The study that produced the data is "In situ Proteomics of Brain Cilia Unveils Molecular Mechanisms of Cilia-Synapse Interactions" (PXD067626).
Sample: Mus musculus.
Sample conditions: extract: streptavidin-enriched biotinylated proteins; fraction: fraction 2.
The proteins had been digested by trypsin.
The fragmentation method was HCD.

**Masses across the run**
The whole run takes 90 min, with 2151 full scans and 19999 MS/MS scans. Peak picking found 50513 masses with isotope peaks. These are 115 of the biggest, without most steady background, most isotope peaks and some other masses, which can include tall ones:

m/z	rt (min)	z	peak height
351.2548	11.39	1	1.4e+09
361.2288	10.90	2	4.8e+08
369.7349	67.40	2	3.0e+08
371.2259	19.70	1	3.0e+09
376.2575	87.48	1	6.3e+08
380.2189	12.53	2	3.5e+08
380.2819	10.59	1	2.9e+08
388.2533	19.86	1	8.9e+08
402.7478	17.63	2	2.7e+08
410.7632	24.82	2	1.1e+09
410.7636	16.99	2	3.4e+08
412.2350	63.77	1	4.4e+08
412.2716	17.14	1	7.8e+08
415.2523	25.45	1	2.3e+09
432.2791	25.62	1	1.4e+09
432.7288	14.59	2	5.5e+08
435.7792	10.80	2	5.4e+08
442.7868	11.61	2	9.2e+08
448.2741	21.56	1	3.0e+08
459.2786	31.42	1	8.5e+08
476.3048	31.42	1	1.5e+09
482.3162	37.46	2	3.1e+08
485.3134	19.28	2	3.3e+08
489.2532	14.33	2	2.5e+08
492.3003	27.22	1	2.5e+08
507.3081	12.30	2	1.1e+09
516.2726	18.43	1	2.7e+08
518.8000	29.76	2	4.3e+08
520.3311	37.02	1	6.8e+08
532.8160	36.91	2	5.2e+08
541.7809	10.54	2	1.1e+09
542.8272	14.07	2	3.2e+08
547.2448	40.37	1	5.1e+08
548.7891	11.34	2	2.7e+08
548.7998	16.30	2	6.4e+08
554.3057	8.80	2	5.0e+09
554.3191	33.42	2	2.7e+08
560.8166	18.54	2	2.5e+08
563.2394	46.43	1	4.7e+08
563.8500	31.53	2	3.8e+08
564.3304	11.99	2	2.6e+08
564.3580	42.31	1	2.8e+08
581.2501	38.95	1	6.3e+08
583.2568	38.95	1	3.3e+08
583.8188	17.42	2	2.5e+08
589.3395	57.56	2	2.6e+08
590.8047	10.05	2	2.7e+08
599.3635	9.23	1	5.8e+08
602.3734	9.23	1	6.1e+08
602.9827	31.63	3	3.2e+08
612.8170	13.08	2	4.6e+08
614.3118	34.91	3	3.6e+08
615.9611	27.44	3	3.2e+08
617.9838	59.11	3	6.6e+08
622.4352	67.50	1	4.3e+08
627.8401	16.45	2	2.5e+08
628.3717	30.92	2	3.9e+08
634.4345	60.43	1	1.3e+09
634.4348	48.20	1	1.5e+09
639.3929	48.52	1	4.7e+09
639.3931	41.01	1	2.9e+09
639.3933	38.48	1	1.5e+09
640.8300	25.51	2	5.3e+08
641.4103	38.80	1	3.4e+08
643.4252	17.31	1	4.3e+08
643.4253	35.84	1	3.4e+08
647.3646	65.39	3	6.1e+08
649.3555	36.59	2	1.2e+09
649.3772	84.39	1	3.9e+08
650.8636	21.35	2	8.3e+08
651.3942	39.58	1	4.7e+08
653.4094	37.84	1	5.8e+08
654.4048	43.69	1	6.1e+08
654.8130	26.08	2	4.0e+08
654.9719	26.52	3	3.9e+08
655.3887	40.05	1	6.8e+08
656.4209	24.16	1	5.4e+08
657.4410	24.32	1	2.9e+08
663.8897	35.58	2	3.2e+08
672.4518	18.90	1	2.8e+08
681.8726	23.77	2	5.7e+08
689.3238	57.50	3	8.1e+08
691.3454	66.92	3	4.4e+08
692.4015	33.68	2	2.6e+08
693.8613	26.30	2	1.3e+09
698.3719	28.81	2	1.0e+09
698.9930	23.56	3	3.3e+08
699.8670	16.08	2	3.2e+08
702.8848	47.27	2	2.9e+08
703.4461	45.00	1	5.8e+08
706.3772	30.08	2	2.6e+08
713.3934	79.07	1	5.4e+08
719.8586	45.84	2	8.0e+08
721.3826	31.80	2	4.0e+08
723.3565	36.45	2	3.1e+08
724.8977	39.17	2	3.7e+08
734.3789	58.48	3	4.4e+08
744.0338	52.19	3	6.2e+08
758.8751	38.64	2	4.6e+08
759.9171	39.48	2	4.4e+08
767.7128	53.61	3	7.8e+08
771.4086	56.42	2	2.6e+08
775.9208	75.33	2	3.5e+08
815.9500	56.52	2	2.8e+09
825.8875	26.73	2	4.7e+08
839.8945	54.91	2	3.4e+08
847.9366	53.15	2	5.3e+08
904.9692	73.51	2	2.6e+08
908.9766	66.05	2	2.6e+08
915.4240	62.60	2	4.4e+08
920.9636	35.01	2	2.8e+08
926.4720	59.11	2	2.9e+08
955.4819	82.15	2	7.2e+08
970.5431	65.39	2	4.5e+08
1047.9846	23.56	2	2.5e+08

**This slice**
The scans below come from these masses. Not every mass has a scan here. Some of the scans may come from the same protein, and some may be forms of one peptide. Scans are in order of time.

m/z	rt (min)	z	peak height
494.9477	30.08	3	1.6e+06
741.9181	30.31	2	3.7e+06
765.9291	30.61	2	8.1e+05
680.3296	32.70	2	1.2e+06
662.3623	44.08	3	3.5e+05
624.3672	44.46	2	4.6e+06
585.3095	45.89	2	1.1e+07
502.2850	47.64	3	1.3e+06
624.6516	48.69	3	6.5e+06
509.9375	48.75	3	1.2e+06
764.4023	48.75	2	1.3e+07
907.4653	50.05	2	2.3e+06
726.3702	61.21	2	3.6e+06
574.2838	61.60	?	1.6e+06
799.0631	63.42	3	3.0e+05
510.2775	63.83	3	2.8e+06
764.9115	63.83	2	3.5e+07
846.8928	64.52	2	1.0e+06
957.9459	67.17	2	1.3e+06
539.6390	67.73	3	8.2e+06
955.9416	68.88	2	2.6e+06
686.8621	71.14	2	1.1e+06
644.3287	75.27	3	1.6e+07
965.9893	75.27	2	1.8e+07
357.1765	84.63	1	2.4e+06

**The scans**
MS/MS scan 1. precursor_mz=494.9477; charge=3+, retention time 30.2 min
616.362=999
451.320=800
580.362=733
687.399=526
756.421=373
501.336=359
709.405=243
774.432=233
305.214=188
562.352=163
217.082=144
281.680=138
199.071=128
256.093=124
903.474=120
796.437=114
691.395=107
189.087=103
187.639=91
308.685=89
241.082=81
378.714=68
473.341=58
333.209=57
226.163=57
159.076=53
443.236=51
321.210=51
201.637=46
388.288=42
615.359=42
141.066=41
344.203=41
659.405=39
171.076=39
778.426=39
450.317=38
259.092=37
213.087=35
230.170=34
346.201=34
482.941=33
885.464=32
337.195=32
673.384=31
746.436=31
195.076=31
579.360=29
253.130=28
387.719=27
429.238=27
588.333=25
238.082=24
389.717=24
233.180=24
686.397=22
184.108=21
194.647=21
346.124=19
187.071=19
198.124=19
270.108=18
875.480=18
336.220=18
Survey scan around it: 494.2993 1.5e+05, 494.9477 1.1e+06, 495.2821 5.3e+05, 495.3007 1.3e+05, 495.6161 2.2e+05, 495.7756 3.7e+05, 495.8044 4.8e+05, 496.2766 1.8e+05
Identified fragments: y1 = 451.320; y1 2+ = 226.163; y2 = 580.362; y3 = 709.405; y4 = 796.437; b2 = 501.336; b3 = 616.362; b4 = 687.399; b5 = 774.432; b6 = 903.474; y2-H2O = 562.352; y2-H2O 2+ = 281.680; y3-H2O = 691.395; y3-H2O 2+ = 346.201; y4-H2O = 778.426; y4-H2O 2+ = 389.717; b5-H2O = 756.421; b6-H2O = 885.464; a2 = 473.341; a4 = 659.405; a5 = 746.436; a6 = 875.480; internal AS-H2O = 141.066; internal AS = 159.076; internal DA = 187.071; internal SE-CO = 189.087; internal SE-H2O = 199.071; internal SE = 217.082; internal EE-H2O = 241.082; internal EE = 259.092; internal SEE = 346.124; whole tag = 305.214
Plausible peptides:
1. (tmtpro)-PVDASEEK(tmtpro) (0.99)

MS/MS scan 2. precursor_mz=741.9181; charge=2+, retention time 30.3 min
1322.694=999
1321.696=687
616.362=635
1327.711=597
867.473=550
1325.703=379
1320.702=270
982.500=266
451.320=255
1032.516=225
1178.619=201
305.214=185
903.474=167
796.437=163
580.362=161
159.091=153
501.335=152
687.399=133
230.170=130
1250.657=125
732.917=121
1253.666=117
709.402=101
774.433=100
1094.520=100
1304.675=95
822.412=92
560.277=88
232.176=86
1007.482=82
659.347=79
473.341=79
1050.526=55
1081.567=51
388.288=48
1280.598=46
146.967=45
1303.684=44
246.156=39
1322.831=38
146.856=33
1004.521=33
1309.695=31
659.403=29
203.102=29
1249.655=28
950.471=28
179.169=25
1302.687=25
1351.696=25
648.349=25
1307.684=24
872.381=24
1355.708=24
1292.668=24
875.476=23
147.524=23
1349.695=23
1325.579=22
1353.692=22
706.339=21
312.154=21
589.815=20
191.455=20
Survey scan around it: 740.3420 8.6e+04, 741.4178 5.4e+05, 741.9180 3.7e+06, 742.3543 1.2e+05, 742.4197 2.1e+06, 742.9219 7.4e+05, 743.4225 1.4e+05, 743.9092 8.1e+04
The same neutral mass as scan 1, at another charge and at about the same time. The peaks in common include that scan's b3, b4, b5, b6, y1, y2, y3 and y4.
Identified fragments: y1 = 451.320; y2 = 580.362; y3 = 709.402; y4 = 796.437; y5 = 867.473; y6 = 982.500; y7 = 1081.567; b2 = 501.335; b3 = 616.362; b4 = 687.399; b5 = 774.433; b6 = 903.474; b7 = 1032.516; a2 = 473.341; a4 = 659.403; a6 = 875.476; a7 = 1004.521; parent-H2O 2+ = 732.917; whole tag = 305.214
Plausible peptides:
1. (tmtpro)-PVDASEEK(tmtpro) (0.99)

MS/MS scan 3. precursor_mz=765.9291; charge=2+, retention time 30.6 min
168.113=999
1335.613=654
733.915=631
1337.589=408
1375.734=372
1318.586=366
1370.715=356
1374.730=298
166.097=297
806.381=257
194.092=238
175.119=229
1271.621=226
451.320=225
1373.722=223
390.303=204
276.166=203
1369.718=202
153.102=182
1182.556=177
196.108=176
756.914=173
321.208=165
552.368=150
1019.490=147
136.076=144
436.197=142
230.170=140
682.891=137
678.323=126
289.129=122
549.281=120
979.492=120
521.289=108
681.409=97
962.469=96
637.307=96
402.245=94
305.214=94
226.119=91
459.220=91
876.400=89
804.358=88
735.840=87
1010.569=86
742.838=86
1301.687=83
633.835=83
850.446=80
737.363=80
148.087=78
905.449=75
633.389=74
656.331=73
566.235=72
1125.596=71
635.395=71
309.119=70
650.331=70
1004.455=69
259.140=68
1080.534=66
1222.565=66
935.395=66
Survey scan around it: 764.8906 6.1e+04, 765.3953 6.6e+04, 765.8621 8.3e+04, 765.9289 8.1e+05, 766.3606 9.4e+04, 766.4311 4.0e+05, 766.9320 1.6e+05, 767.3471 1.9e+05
Identified fragments: y1 = 451.320; y2 = 552.368; y3 = 681.409; y6 = 1010.569; y7 = 1125.596; b2 = 521.289; b3 = 650.331; b4 = 737.363; b5 = 850.446; b6 = 979.492; b7 = 1080.534; whole tag = 305.214
Plausible peptides:
1. (tmtpro)-TDESIETK(tmtpro) (0.90)

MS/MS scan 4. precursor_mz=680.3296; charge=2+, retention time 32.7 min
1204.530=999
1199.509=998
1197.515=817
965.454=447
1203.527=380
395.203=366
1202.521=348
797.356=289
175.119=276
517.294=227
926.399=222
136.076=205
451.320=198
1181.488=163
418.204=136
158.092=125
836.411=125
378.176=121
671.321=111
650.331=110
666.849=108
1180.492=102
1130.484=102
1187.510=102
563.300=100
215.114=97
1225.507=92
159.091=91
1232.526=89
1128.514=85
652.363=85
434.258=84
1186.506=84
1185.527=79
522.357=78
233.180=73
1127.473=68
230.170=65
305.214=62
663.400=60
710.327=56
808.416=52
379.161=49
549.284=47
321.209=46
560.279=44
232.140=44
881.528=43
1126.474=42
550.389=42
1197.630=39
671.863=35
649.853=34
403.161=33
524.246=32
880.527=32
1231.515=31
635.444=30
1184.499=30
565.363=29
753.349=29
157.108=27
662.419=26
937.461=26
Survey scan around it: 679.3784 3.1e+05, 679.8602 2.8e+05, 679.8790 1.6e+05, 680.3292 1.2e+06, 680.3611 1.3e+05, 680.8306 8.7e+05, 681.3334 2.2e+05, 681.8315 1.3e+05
Identified fragments: y1 = 175.119; y2 = 232.140; y3 = 395.203; y4 = 524.246; y5 = 710.327; y6 = 797.356; y7 = 926.399; b1 = 434.258; b2 = 563.300; b3 = 650.331; b4 = 836.411; b5 = 965.454; b6 = 1128.514; b7 = 1185.527; y1-H2O = 157.108; y1-NH3 = 158.092; y2-NH3 = 215.114; y3-NH3 = 378.176; a4 = 808.416; a5 = 937.461; parent-H2O 2+ = 671.321; internal ESW = 403.161; Imm-Y = 136.076; Imm-W = 159.091; whole tag = 305.214
Plausible peptides:
1. (tmtpro)-EESWEYGR (0.99)

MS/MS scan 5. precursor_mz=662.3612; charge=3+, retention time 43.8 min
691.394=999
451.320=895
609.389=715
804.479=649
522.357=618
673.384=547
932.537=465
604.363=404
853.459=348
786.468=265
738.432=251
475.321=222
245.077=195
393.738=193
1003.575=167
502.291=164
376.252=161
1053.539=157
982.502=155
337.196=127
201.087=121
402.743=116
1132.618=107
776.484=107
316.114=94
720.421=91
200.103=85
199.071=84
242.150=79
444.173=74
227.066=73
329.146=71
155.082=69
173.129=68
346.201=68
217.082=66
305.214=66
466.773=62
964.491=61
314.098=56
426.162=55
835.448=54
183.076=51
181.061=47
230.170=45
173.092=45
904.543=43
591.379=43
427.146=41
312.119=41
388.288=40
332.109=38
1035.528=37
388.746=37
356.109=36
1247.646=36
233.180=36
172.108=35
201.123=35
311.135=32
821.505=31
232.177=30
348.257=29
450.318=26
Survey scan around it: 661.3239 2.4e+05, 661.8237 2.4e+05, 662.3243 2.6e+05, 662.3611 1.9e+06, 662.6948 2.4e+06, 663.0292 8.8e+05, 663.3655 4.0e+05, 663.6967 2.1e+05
Identified fragments: y1 = 451.320; y2 = 522.357; y3 = 609.389; y4 = 738.432; y5 = 853.459; y6 = 982.502; y7 = 1053.539; b1 = 376.252; b2 = 475.321; b3 = 604.363; b4 = 691.394; b5 = 804.479; b6 = 932.537; b7 = 1003.575; b8 = 1132.618; b9 = 1247.646; y3-H2O = 591.379; y4-H2O = 720.421; y5-H2O = 835.448; y6-H2O = 964.491; y7-H2O = 1035.528; b4-H2O = 673.384; b5-H2O = 786.468; a1 = 348.257; a5 = 776.484; a6 = 904.543; internal QA-CO = 172.108; internal AE-CO = 173.092; internal SI-CO = 173.129; internal AE-H2O = 183.076; internal ES-H2O = 199.071; internal QA = 200.103; internal AE = 201.087; internal SI = 201.123; internal ES = 217.082; internal ED-H2O = 227.066; internal IQ = 242.150; internal ED = 245.077; internal QAE-H2O = 311.135; internal DES-H2O = 314.098; internal AED = 316.114; internal QAE = 329.146; internal DES = 332.109; internal QAED = 444.173; whole tag = 305.214
Plausible peptides:
1. (tmtpro)-AVESIQAEDESAK(tmtpro) (0.99)

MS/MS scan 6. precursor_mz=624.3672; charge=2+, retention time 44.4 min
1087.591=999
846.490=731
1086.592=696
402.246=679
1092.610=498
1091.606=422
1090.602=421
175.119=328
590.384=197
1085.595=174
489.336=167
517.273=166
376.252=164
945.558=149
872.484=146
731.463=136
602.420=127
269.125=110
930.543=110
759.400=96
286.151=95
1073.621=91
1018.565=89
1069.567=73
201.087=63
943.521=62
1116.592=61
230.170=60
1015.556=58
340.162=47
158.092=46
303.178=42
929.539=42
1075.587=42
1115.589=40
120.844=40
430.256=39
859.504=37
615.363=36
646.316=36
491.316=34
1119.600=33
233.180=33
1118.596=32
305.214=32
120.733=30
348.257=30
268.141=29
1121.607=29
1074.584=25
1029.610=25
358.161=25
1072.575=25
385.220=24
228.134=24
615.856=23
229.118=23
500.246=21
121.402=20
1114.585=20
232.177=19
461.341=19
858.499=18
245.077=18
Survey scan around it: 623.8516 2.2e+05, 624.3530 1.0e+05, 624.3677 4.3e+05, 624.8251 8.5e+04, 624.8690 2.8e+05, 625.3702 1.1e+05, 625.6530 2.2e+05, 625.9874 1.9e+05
Identified fragments: y1 = 175.119; y2 = 303.178; y3 = 402.246; y4 = 517.273; y5 = 646.316; y6 = 759.400; y7 = 872.484; b1 = 376.252; b2 = 489.336; b3 = 602.420; b4 = 731.463; b5 = 846.490; b6 = 945.558; b7 = 1073.621; y1-NH3 = 158.092; y2-NH3 = 286.151; y3-NH3 = 385.220; y4-NH3 = 500.246; a1 = 348.257; a2 = 461.341; parent-H2O 2+ = 615.363; parent-NH3 2+ = 615.856; internal VQ = 228.134; internal ED = 245.077; internal IED = 358.161; whole tag = 305.214
Plausible peptides:
1. (tmtpro)-AIIEDVQR (0.99)

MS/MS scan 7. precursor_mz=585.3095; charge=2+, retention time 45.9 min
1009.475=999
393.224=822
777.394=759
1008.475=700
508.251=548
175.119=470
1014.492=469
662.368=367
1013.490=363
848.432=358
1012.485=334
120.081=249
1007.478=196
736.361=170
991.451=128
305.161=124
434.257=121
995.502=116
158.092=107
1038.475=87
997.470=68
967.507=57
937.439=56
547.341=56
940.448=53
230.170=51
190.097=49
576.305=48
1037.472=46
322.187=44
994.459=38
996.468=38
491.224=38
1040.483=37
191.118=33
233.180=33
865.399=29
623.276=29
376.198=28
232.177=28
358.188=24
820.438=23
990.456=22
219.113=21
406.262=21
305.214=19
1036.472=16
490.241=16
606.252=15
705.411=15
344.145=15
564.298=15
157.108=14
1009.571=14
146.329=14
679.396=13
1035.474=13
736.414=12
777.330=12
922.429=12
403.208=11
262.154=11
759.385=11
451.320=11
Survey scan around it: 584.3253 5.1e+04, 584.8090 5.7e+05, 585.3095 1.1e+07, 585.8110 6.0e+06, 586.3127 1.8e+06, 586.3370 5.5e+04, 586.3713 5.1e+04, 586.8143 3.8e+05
Identified fragments: y1 = 175.119; y2 = 322.187; y3 = 393.224; y4 = 508.251; y5 = 623.276; y6 = 736.361; b1 = 434.257; b2 = 547.341; b3 = 662.368; b4 = 777.394; b5 = 848.432; b6 = 995.502; y1-H2O = 157.108; y1-NH3 = 158.092; y2-NH3 = 305.161; y3-NH3 = 376.198; y4-H2O = 490.241; y4-NH3 = 491.224; y5-NH3 = 606.252; b4-H2O = 759.385; a1 = 406.262; a5 = 820.438; a6 = 967.507; parent-H2O 2+ = 576.305; internal AF-CO = 191.118; internal AF = 219.113; internal LDD = 344.145; Imm-F = 120.081; whole tag = 305.214
Plausible peptides:
1. (tmtpro)-ELDDAFR (0.99)

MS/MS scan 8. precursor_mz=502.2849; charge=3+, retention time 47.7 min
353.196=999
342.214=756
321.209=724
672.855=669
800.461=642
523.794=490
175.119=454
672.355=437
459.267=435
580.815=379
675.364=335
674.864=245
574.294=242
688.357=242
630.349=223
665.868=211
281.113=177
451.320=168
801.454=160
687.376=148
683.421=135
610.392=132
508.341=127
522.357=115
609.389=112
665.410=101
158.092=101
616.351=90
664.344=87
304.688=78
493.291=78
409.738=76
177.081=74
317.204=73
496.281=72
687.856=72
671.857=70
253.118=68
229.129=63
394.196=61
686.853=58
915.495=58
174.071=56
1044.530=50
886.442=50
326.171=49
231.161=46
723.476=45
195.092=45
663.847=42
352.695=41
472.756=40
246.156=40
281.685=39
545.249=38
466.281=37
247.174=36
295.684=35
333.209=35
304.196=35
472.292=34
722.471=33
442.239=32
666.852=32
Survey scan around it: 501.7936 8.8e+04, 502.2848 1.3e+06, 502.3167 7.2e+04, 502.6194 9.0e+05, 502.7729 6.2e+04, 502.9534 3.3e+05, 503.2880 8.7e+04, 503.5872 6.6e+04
Identified fragments: y1 = 175.119; y2 = 246.156; y4 = 459.267; y5 = 574.294; y6 = 687.376; y7 = 800.461; y8 = 915.495; y9 = 1044.530; b1 2+ = 231.161; b2 2+ = 295.684; b3 2+ = 353.196; b4 2+ = 409.738; b5 2+ = 466.281; b6 2+ = 523.794; b7 2+ = 580.815; b8 2+ = 630.349; b9 2+ = 665.868; y1-NH3 = 158.092; y2-NH3 = 229.129; y4-NH3 = 442.239; b3-NH3 = 688.357; parent-H2O 3+ = 496.281
Plausible peptides:
1. (tmtpro)-REDLLN(deam)NVAR (0.99)

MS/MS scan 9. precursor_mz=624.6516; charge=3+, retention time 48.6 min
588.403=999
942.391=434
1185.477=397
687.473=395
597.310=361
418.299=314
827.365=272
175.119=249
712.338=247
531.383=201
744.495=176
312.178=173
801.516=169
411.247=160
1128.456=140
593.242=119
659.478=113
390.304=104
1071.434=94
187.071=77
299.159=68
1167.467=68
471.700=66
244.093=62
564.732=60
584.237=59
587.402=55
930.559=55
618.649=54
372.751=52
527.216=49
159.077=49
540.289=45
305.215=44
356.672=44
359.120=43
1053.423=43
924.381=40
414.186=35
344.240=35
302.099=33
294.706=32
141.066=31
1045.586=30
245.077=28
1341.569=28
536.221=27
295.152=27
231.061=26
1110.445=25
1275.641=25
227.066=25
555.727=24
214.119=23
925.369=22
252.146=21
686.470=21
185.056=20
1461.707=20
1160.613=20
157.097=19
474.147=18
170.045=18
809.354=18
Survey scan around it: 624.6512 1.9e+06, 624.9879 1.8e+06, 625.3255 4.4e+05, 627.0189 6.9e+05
Identified fragments: y1 = 175.119; y2 = 312.178; y3 = 411.247; y4 = 540.289; y5 = 597.310; y5 2+ = 299.159; y6 = 712.338; y6 2+ = 356.672; y7 = 827.365; y7 2+ = 414.186; y8 = 942.391; y8 2+ = 471.700; y9 = 1071.434; y9 2+ = 536.221; y10 = 1128.456; y10 2+ = 564.732; y11 = 1185.477; y11 2+ = 593.242; y13 = 1341.569; b1 = 418.299; b2 = 531.383; b3 = 588.403; b4 = 687.473; b5 = 744.495; b6 = 801.516; b7 = 930.559; b8 = 1045.586; b9 = 1160.613; b10 = 1275.641; b12 = 1461.707; y2-NH3 = 295.152; y7-H2O = 809.354; y8-H2O = 924.381; y8-NH3 = 925.369; y9-H2O = 1053.423; y9-H2O 2+ = 527.216; y10-H2O = 1110.445; y10-H2O 2+ = 555.727; y11-H2O = 1167.467; y11-H2O 2+ = 584.237; a1 = 390.304; a4 = 659.478; parent-H2O 3+ = 618.649; internal GV = 157.097; internal GE-CO = 159.077; internal GE = 187.071; internal GVG = 214.119; internal ED-H2O = 227.066; internal DD = 231.061; internal GGE = 244.093; internal ED = 245.077; internal GED = 302.099; internal GGED = 359.120; whole tag = 305.215
Plausible peptides:
1. (tmtpro)-ILGVGGEDDDGEVHR (0.99)

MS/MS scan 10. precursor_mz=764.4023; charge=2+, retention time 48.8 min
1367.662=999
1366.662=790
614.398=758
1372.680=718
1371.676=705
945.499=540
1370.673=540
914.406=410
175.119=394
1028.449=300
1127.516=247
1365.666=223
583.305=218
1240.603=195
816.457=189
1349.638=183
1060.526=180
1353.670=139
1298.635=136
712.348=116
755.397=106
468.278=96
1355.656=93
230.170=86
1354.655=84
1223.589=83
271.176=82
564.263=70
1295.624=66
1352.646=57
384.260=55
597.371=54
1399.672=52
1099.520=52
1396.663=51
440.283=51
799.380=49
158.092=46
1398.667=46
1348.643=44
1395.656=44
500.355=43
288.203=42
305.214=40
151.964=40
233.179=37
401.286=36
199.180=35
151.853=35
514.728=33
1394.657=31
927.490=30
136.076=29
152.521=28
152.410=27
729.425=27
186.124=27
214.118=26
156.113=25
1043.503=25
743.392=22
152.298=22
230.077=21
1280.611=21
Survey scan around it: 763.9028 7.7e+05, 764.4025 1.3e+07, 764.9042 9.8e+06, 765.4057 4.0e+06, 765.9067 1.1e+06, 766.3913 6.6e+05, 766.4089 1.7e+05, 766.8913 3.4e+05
Identified fragments: y1 = 175.119; y2 = 288.203; y3 = 401.286; y4 = 500.355; y5 = 614.398; y6 = 729.425; y7 = 816.457; y8 = 945.499; y9 = 1060.526; b1 = 468.278; b2 = 583.305; b3 = 712.348; b4 = 799.380; b5 = 914.406; b6 = 1028.449; b7 = 1127.516; b8 = 1240.603; y1-NH3 = 158.092; y2-NH3 = 271.176; y3-NH3 = 384.260; y5-NH3 = 597.371; y8-H2O = 927.490; y9-NH3 = 1043.503; a1 = 440.283; a7 = 1099.520; parent-H2O 2+ = 755.397; internal NV-CO = 186.124; internal NV = 214.118; internal DN = 230.077; Imm-Y = 136.076; whole tag = 305.214
Plausible peptides:
1. (tmtpro)-YDESDNVLIR (0.99)

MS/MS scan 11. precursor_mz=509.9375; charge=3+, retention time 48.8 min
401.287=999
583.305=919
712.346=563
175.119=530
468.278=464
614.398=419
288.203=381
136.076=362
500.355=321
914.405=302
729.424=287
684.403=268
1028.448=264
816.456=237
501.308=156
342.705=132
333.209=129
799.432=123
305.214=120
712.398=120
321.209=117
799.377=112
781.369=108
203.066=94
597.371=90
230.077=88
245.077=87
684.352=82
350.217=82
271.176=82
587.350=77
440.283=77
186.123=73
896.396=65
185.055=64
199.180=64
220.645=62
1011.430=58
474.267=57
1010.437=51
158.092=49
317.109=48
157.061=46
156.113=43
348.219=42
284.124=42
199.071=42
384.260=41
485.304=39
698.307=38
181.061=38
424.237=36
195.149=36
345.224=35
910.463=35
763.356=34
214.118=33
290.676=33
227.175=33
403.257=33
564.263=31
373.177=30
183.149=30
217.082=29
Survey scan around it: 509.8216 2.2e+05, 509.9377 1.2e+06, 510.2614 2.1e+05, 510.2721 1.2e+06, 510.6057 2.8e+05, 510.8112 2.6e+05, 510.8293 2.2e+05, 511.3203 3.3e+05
The same neutral mass as scan 10, in a different charge state and at about the same time. The peaks in common include scan 10's b6, y1, y2, y3, y4, y5, y6 and y7.
Identified fragments: y1 = 175.119; y2 = 288.203; y3 = 401.287; y4 = 500.355; y5 = 614.398; y6 = 729.424; y7 = 816.456; b1 = 468.278; b2 = 583.305; b3 = 712.346; b4 = 799.377; b5 = 914.405; b6 = 1028.448; y1-NH3 = 158.092; y2-NH3 = 271.176; y3-NH3 = 384.260; y5-NH3 = 597.371; y6-NH3 = 712.398; y7-NH3 = 799.432; b4-H2O = 781.369; b5-H2O = 896.396; b6-H2O = 1010.437; b6-NH3 = 1011.430; a1 = 440.283; a3 = 684.352; internal SD-H2O = 185.055; internal NV-CO = 186.123; internal ES-H2O = 199.071; internal LI-CO = 199.180; internal SD = 203.066; internal NV = 214.118; internal ES = 217.082; internal LI = 227.175; internal DN = 230.077; internal DE = 245.077; internal SDN = 317.109; Imm-Y = 136.076; whole tag = 305.214
Plausible peptides:
1. (tmtpro)-YDESDNVLIR (0.99)

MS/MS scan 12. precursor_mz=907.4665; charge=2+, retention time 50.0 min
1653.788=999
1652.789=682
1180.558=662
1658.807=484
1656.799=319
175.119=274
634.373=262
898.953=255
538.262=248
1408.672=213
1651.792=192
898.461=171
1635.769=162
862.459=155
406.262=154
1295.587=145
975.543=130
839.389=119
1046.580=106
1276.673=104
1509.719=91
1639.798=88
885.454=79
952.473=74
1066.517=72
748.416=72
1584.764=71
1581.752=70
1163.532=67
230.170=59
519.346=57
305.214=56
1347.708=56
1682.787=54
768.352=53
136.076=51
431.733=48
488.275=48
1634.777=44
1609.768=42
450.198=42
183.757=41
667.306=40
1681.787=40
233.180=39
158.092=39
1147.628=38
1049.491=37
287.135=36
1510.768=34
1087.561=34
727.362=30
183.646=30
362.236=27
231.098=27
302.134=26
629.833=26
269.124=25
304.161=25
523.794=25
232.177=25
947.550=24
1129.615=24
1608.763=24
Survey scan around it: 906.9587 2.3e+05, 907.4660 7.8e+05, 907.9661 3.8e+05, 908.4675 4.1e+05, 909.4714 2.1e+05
Identified fragments: y1 = 175.119; y2 = 304.161; y4 = 538.262; y5 = 667.306; y6 = 768.352; y7 = 839.389; y8 = 952.473; y9 = 1066.517; y10 = 1180.558; y11 = 1295.587; y12 = 1408.672; b1 = 406.262; b2 = 519.346; b3 = 634.373; b4 = 748.416; b5 = 862.459; b6 = 975.543; b7 = 1046.580; b8 = 1147.628; b9 = 1276.673; b10 = 1347.708; b11 = 1510.768; y1-NH3 = 158.092; y2-NH3 = 287.135; y3-NH3 = 450.198; y9-NH3 = 1049.491; y10-NH3 = 1163.532; b8-H2O = 1129.615; a6 = 947.550; parent-H2O 2+ = 898.461; parent-NH3 2+ = 898.953; internal TE = 231.098; internal ATE = 302.134; Imm-Y = 136.076; whole tag = 305.214
Plausible peptides:
1. (tmtpro)-TLDNNLATEAYER (0.99)

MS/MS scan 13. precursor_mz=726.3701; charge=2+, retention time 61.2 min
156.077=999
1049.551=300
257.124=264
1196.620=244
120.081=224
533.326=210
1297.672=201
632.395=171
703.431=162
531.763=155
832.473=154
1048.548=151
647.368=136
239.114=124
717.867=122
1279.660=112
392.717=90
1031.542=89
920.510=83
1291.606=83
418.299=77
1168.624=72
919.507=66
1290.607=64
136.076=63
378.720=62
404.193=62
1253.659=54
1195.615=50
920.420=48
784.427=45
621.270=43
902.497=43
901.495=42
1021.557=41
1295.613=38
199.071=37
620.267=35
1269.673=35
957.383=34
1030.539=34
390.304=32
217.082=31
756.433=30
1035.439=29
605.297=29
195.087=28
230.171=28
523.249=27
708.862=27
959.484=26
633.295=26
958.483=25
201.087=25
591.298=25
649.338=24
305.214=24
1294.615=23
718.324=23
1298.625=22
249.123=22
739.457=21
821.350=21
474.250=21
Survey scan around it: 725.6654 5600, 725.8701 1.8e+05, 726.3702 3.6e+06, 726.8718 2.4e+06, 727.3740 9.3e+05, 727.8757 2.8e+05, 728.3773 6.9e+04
Identified fragments: y1 = 156.077; y2 = 257.124; y3 = 404.193; y5 = 620.267; b1 = 418.299; b2 = 533.326; b3 = 632.395; b4 = 703.431; b5 = 832.473; b6 = 919.507; b7 = 1048.548; b8 = 1195.615; y2-H2O = 239.114; b6-H2O = 901.495; b7-H2O = 1030.539; a1 = 390.304; internal ES-H2O = 199.071; internal AE = 201.087; internal ES = 217.082; internal FT = 249.123; Imm-F = 120.081; whole tag = 305.214; b6-H2O isotope = 902.497
Plausible peptides:
1. (tmtpro)-LDVAESEFTH (0.99)

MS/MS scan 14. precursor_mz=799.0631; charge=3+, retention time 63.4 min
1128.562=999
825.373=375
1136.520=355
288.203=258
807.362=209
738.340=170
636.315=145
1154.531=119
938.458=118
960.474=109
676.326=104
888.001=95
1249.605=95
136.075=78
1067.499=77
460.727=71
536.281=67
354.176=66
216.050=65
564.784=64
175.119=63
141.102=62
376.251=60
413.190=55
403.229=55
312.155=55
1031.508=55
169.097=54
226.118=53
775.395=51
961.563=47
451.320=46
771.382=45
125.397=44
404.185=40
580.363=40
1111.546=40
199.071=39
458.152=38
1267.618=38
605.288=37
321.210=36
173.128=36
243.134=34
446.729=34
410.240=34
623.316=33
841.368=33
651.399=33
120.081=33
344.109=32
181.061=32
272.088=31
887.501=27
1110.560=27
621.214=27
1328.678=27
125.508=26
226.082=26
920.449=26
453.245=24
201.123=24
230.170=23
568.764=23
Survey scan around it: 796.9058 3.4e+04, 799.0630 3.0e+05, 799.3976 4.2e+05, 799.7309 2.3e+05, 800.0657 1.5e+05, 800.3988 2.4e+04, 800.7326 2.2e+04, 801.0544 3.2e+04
Identified fragments: y1 = 175.119; y2 = 288.203; y3 = 403.229; y5 = 605.288; y6 = 676.326; y7 = 775.395; y9 = 960.474; y10 = 1031.508; y11 = 1128.562; y11 2+ = 564.784; y13 = 1328.678; b1 = 376.251; b2 = 536.281; b3 = 623.316; b4 = 738.340; b5 = 825.373; b6 = 938.458; b7 = 1067.499; b8 = 1154.531; b9 = 1267.618; y11-H2O = 1110.560; y11-NH3 = 1111.546; b5-H2O = 807.362; b6-H2O = 920.449; b8-H2O = 1136.520; b9-H2O = 1249.605; internal PA-CO = 141.102; internal PA = 169.097; internal SL-CO = 173.128; internal SL = 201.123; internal PAG = 226.118; internal LE = 243.134; internal PAGQ = 354.176; internal PAGQV = 453.245
Plausible peptides:
1. (tmtpro)-AC(cam)SDSLESIPAGQVASDDLR (0.99)

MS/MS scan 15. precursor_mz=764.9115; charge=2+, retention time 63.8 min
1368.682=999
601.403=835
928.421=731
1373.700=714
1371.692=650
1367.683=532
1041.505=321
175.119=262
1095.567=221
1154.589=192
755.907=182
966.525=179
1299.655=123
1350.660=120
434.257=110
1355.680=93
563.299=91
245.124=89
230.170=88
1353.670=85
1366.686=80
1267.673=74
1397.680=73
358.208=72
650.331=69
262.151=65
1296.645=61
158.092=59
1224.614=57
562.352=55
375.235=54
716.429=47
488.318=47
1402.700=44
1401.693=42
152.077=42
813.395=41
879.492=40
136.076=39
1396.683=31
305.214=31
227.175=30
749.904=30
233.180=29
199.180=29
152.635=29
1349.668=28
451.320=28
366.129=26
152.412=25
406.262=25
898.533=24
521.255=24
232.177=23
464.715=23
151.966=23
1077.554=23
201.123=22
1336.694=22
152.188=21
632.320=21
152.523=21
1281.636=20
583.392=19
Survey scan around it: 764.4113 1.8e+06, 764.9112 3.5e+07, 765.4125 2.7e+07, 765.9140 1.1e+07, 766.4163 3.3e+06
Identified fragments: y1 = 175.119; y2 = 262.151; y3 = 375.235; y4 = 488.318; y5 = 601.403; y6 = 716.429; y7 = 879.492; y8 = 966.525; y9 = 1095.567; b1 = 434.257; b2 = 563.299; b3 = 650.331; b4 = 813.395; b5 = 928.421; b6 = 1041.505; b7 = 1154.589; b8 = 1267.673; y1-NH3 = 158.092; y2-NH3 = 245.124; y3-NH3 = 358.208; y5-H2O = 583.392; y9-H2O = 1077.554; b3-H2O = 632.320; b9-H2O = 1336.694; a1 = 406.262; parent-H2O 2+ = 755.907; internal LI-CO = 199.180; internal LS = 201.123; internal LI = 227.175; internal SYD = 366.129; Imm-Y = 136.076; whole tag = 305.214
Plausible peptides:
1. (tmtpro)-EESYDLILSR (0.99)

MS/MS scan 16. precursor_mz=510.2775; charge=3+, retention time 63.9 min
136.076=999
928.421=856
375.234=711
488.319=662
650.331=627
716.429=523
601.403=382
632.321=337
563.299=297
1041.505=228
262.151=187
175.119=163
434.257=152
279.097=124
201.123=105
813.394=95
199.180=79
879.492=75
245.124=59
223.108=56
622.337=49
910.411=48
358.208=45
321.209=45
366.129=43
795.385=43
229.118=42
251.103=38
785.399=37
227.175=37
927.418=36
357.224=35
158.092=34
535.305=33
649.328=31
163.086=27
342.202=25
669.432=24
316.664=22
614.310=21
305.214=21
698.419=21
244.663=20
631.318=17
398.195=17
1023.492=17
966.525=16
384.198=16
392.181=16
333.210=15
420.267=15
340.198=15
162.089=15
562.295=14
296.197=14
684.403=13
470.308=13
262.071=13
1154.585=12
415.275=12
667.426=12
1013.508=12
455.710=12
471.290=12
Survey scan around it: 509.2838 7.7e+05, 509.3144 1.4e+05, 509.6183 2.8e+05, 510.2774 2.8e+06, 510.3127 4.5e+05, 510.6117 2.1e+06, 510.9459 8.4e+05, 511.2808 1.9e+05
The same neutral mass as scan 15, at another charge and at about the same time. Recurring here: scan 15's y1, y2, y3, y4, y5, y6, y7 and y8.
Identified fragments: y1 = 175.119; y2 = 262.151; y3 = 375.234; y4 = 488.319; y4 2+ = 244.663; y5 = 601.403; y6 = 716.429; y7 = 879.492; y8 = 966.525; b1 = 434.257; b2 = 563.299; b3 = 650.331; b4 = 813.394; b5 = 928.421; b6 = 1041.505; b7 = 1154.585; y1-NH3 = 158.092; y2-NH3 = 245.124; y3-H2O = 357.224; y3-NH3 = 358.208; y4-H2O = 470.308; y4-NH3 = 471.290; y6-H2O = 698.419; b3-H2O = 632.321; b4-H2O = 795.385; b5-H2O = 910.411; b6-H2O = 1023.492; a2 = 535.305; a3 = 622.337; a4 = 785.399; a6 = 1013.508; internal LI-CO = 199.180; internal LS = 201.123; internal SY-CO = 223.108; internal LI = 227.175; internal DL = 229.118; internal SY = 251.103; internal YD = 279.097; internal DLI = 342.202; internal SYD = 366.129; internal YDL = 392.181; Imm-Y = 136.076; whole tag = 305.214
Plausible peptides:
1. (tmtpro)-EESYDLILSR (0.99)

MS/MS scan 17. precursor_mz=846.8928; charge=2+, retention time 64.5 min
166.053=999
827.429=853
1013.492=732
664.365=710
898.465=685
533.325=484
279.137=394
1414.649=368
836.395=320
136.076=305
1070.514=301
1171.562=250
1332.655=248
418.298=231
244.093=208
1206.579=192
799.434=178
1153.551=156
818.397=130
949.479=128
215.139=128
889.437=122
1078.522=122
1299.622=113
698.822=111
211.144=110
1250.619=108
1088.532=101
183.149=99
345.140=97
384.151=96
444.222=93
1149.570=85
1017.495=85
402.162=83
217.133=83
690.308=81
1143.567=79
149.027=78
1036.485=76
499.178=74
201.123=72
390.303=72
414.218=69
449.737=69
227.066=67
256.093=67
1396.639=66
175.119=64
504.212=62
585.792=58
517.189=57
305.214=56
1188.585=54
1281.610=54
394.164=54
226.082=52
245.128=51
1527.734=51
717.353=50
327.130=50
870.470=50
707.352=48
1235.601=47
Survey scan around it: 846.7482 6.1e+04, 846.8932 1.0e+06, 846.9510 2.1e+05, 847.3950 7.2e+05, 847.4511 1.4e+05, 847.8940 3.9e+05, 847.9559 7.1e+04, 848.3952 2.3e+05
Identified fragments: y1 = 166.053; y2 = 279.137; y3 = 394.164; b1 = 418.298; b2 = 533.325; b3 = 664.365; b4 = 827.429; b5 = 898.465; b6 = 1013.492; b7 = 1070.514; b8 = 1171.562; b9 = 1299.622; b10 = 1414.649; b11 = 1527.734; y2-CH4SO = 215.139; y4-H2O = 504.212; b8-H2O = 1153.551; b9-H2O = 1281.610; b10-H2O = 1396.639; a1 = 390.303; a4 = 799.434; a5 = 870.470; a8 = 1143.567; internal QD = 244.093; internal TQD-H2O = 327.130; internal TQD = 345.140; internal DGTQ = 402.162; Imm-Y = 136.076; whole tag = 305.214
Plausible peptides:
1. (tmtpro)-IDMYADGTQDLM(ox) (0.99)

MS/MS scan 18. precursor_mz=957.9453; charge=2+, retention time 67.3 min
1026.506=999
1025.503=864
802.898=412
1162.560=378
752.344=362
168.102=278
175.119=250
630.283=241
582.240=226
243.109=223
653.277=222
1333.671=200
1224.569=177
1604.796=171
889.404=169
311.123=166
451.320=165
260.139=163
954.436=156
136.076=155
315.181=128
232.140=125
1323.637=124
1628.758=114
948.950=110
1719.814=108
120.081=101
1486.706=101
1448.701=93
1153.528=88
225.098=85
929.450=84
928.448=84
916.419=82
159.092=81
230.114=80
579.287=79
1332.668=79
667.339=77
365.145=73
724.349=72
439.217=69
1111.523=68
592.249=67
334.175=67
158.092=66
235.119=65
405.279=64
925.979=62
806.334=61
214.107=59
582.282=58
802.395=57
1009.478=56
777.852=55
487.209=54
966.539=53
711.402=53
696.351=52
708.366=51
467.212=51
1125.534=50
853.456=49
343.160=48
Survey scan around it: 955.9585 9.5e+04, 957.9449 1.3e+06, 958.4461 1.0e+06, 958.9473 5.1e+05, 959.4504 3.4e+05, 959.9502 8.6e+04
Identified fragments: y2 = 243.109; y4 = 592.249; b3 = 696.351; b5 = 954.436; b7 = 1153.528; b8 = 1224.569; b9 = 1323.637; b10 = 1486.706; y2-H2O = 225.098; a7 = 1125.534; Imm-F = 120.081; Imm-Y = 136.076; Imm-W = 159.092
Plausible peptides:
1. (tmtpro)-FEDEEAQAVYWHS (0.85)

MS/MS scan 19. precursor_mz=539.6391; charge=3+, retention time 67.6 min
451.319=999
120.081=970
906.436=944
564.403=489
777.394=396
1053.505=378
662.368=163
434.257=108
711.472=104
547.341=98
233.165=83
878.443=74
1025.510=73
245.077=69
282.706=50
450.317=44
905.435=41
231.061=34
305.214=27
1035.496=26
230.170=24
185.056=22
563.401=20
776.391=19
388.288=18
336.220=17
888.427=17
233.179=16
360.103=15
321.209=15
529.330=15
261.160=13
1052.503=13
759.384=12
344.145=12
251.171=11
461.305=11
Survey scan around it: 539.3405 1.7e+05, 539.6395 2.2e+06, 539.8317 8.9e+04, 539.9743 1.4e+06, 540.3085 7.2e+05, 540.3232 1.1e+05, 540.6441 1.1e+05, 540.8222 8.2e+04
Identified fragments: y1 = 451.319; y2 = 564.403; y2 2+ = 282.706; y3 = 711.472; b1 = 434.257; b2 = 547.341; b3 = 662.368; b4 = 777.394; b5 = 906.436; b6 = 1053.505; b2-H2O = 529.330; b4-H2O = 759.384; b5-H2O = 888.427; b6-H2O = 1035.496; a5 = 878.443; a6 = 1025.510; internal DD = 231.061; internal FI-CO = 233.165; internal DE = 245.077; internal FI = 261.160; internal IDD = 344.145; internal DDE = 360.103; Imm-F = 120.081; whole tag = 305.214
Plausible peptides:
1. (tmtpro)-EIDDEFIK(tmtpro) (0.99)

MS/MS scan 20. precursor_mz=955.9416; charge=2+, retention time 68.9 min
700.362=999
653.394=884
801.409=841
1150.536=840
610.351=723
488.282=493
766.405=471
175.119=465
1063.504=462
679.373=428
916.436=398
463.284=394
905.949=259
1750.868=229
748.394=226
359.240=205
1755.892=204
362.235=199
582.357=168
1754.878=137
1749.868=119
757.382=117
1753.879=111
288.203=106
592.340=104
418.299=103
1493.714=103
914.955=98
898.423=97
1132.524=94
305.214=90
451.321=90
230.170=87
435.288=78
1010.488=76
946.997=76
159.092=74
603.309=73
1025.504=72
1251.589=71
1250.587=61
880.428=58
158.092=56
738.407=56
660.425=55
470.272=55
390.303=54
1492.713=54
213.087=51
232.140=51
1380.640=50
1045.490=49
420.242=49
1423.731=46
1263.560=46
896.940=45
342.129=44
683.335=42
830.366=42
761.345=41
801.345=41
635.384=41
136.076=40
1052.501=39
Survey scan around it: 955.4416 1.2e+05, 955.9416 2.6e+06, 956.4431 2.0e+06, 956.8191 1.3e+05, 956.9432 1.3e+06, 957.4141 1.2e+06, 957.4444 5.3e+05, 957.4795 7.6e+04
Identified fragments: y1 = 175.119; y2 = 288.203; y3 = 359.240; y4 = 488.282; y5 = 603.309; y6 = 700.362; y7 = 801.409; y8 = 916.436; y9 = 1063.504; y10 = 1150.536; b1 = 362.235; b2 = 463.284; b3 = 610.351; b4 = 761.345; y1-NH3 = 158.092; y4-H2O = 470.272; y6-NH3 = 683.335; y8-H2O = 898.423; y9-H2O = 1045.490; y10-H2O = 1132.524; b3-H2O = 592.340; b5-H2O = 830.366; a2 = 435.288; a3 = 582.357; internal PD = 213.087; internal PDE = 342.129; whole tag = 305.214
Plausible peptides:
1. (tmtpro)-GTFC(triox)SFDTPDEAIR (0.90)

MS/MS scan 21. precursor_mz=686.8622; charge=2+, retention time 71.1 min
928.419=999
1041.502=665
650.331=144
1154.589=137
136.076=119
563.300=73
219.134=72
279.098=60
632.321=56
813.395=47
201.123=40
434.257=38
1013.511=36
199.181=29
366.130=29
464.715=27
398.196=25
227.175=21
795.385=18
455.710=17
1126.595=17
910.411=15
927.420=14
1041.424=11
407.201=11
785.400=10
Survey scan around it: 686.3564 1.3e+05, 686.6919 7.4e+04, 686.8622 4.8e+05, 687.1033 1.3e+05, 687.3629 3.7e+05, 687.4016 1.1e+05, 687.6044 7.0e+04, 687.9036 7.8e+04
Compared with scan 15, the neutral mass is about 156.10 Da lighter. The peaks in common include that scan's b1, b2, b3, b4, b5, b6 and b7. Shifted by that mass: that scan's y3 to 219.134 (y2 here).
Identified fragments: y2 = 219.134; b1 = 434.257; b2 = 563.300; b3 = 650.331; b4 = 813.395; b5 = 928.419; b6 = 1041.502; b7 = 1154.589; y2-H2O = 201.123; b3-H2O = 632.321; b4-H2O = 795.385; b5-H2O = 910.411; a4 = 785.400; a6 = 1013.511; a7 = 1126.595; internal LI-CO = 199.181; internal LI = 227.175; internal YD = 279.098; internal SYD = 366.130; Imm-Y = 136.076
Plausible peptides:
1. (tmtpro)-EESYDLILS (0.99)

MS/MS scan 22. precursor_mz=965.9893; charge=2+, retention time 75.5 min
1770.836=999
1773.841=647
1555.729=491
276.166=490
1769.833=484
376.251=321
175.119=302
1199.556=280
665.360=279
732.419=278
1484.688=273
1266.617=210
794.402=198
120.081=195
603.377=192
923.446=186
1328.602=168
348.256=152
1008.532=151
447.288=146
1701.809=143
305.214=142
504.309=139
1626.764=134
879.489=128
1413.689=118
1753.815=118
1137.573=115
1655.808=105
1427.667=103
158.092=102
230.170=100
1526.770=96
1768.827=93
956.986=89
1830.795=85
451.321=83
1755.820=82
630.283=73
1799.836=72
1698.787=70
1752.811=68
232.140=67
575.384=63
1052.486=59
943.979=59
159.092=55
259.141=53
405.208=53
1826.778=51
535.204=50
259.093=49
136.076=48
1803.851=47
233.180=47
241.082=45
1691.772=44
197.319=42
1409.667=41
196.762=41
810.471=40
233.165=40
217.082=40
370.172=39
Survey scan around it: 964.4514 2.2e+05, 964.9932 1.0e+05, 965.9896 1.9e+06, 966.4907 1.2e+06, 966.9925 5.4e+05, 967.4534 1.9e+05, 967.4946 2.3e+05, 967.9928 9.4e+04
Identified fragments: y1 = 175.119; y2 = 276.166; y3 = 405.208; y5 = 665.360; y6 = 794.402; y7 = 923.446; y8 = 1052.486; y9 = 1199.556; y10 = 1328.602; y11 = 1427.667; y12 = 1484.688; y13 = 1555.729; b1 = 376.251; b2 = 447.288; b3 = 504.309; b4 = 603.377; b5 = 732.419; b6 = 879.489; b7 = 1008.532; b8 = 1137.573; b9 = 1266.617; b10 = 1413.689; b11 = 1526.770; b12 = 1655.808; y1-NH3 = 158.092; y2-NH3 = 259.141; y11-H2O = 1409.667; a1 = 348.256; a4 = 575.384; parent-H2O 2+ = 956.986; internal EE-H2O = 241.082; internal EE = 259.093; internal EFEE = 535.204; Imm-F = 120.081; whole tag = 305.214
Plausible peptides:
1. (tmtpro)-AAGVEFEEEFLETR (0.99)

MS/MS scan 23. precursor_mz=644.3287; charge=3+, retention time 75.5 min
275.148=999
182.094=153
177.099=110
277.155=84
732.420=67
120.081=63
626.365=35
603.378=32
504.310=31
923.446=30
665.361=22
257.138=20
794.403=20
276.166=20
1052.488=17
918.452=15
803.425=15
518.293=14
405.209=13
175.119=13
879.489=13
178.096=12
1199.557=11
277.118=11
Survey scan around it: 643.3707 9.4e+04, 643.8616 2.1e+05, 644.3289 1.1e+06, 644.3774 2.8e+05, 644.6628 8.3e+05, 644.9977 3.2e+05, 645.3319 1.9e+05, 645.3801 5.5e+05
Same neutral mass as scan 22, in a different charge state and at about the same time. The peaks in common include that scan's y1, y2, y3, y5, y6, y7, y8 and y9.
Identified fragments: y1 = 175.119; y2 = 276.166; y3 = 405.209; y4 = 518.293; y5 = 665.361; y6 = 794.403; y7 = 923.446; y8 = 1052.488; y9 = 1199.557; b3 = 504.310; b4 = 603.378; b5 = 732.420; b6 = 879.489; Imm-F = 120.081
Plausible peptides:
1. (tmtpro)-AAGVEFEEEFLETR (0.99)

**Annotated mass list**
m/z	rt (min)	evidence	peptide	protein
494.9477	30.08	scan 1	(tmtpro)-PVDASEEK(tmtpro)	Tars1
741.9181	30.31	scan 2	(tmtpro)-PVDASEEK(tmtpro)	Tars1
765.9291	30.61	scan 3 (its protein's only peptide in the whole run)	(tmtpro)-TDESIETK(tmtpro)	Sdhaf2 (rests on one peptide)
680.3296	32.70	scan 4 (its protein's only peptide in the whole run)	(tmtpro)-EESWEYGR	Luc7l (rests on one peptide)
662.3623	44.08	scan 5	(tmtpro)-AVESIQAEDESAK(tmtpro)	Maea
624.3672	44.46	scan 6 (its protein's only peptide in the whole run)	(tmtpro)-AIIEDVQR	Asap1 (rests on one peptide)
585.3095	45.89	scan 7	(tmtpro)-ELDDAFR	Cdc42bpa (or a close relative)
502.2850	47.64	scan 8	(tmtpro)-REDLLN(deam)NVAR	Abat
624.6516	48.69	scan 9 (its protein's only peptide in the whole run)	(tmtpro)-ILGVGGEDDDGEVHR	Trp53i11 (rests on one peptide)
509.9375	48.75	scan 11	(tmtpro)-YDESDNVLIR	Timm44
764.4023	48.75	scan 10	(tmtpro)-YDESDNVLIR	Timm44
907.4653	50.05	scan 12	(tmtpro)-TLDNNLATEAYER	Cdc42bpa
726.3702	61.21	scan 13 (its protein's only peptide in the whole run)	(tmtpro)-LDVAESEFTH	Pip5k1a (rests on one peptide)
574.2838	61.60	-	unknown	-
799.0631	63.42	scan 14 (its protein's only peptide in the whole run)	(tmtpro)-AC(cam)SDSLESIPAGQVASDDLR	Nisch (rests on one peptide)
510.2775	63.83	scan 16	(tmtpro)-EESYDLILSR	Gsta4
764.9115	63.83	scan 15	(tmtpro)-EESYDLILSR	Gsta4
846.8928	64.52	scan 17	(tmtpro)-IDMYADGTQDLM(ox)	Gsta4
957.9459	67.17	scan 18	(tmtpro)-FEDEEAQAVYWHS	Tars1
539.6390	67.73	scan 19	(tmtpro)-EIDDEFIK(tmtpro)	Atl1
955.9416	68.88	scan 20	(tmtpro)-GTFC(triox)SFDTPDEAIR	Abat
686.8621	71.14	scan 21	(tmtpro)-EESYDLILS	Gsta4
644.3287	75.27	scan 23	(tmtpro)-AAGVEFEEEFLETR	Gsta4
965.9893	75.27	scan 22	(tmtpro)-AAGVEFEEEFLETR	Gsta4
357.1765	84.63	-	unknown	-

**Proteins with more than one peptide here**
- Scans 1, 2 and 18: 2 peptides of Threonine--tRNA ligase 1, cytoplasmic (Tars1, Q9D0R2). These scans cover residues 18-25 and 143-155 of its 722 residues.
- Scans 7 and 12: 2 peptides of Serine/threonine-protein kinase MRCK alpha (Cdc42bpa, Q3UU96). These scans cover residues 434-446 and 522-528 of its 1719 residues. 1 of the peptides could also come from a close relative.
- Scans 8 and 20: 2 peptides of 4-aminobutyrate aminotransferase, mitochondrial (Abat, P61922). These scans cover residues 401-410 and 437-450 of its 500 residues.
- Scans 15, 16, 17, 21, 22 and 23: 4 peptides of Glutathione S-transferase A4 (Gsta4, P24472). These scans cover residues 25-38, 92-103 and 118-127 of its 222 residues.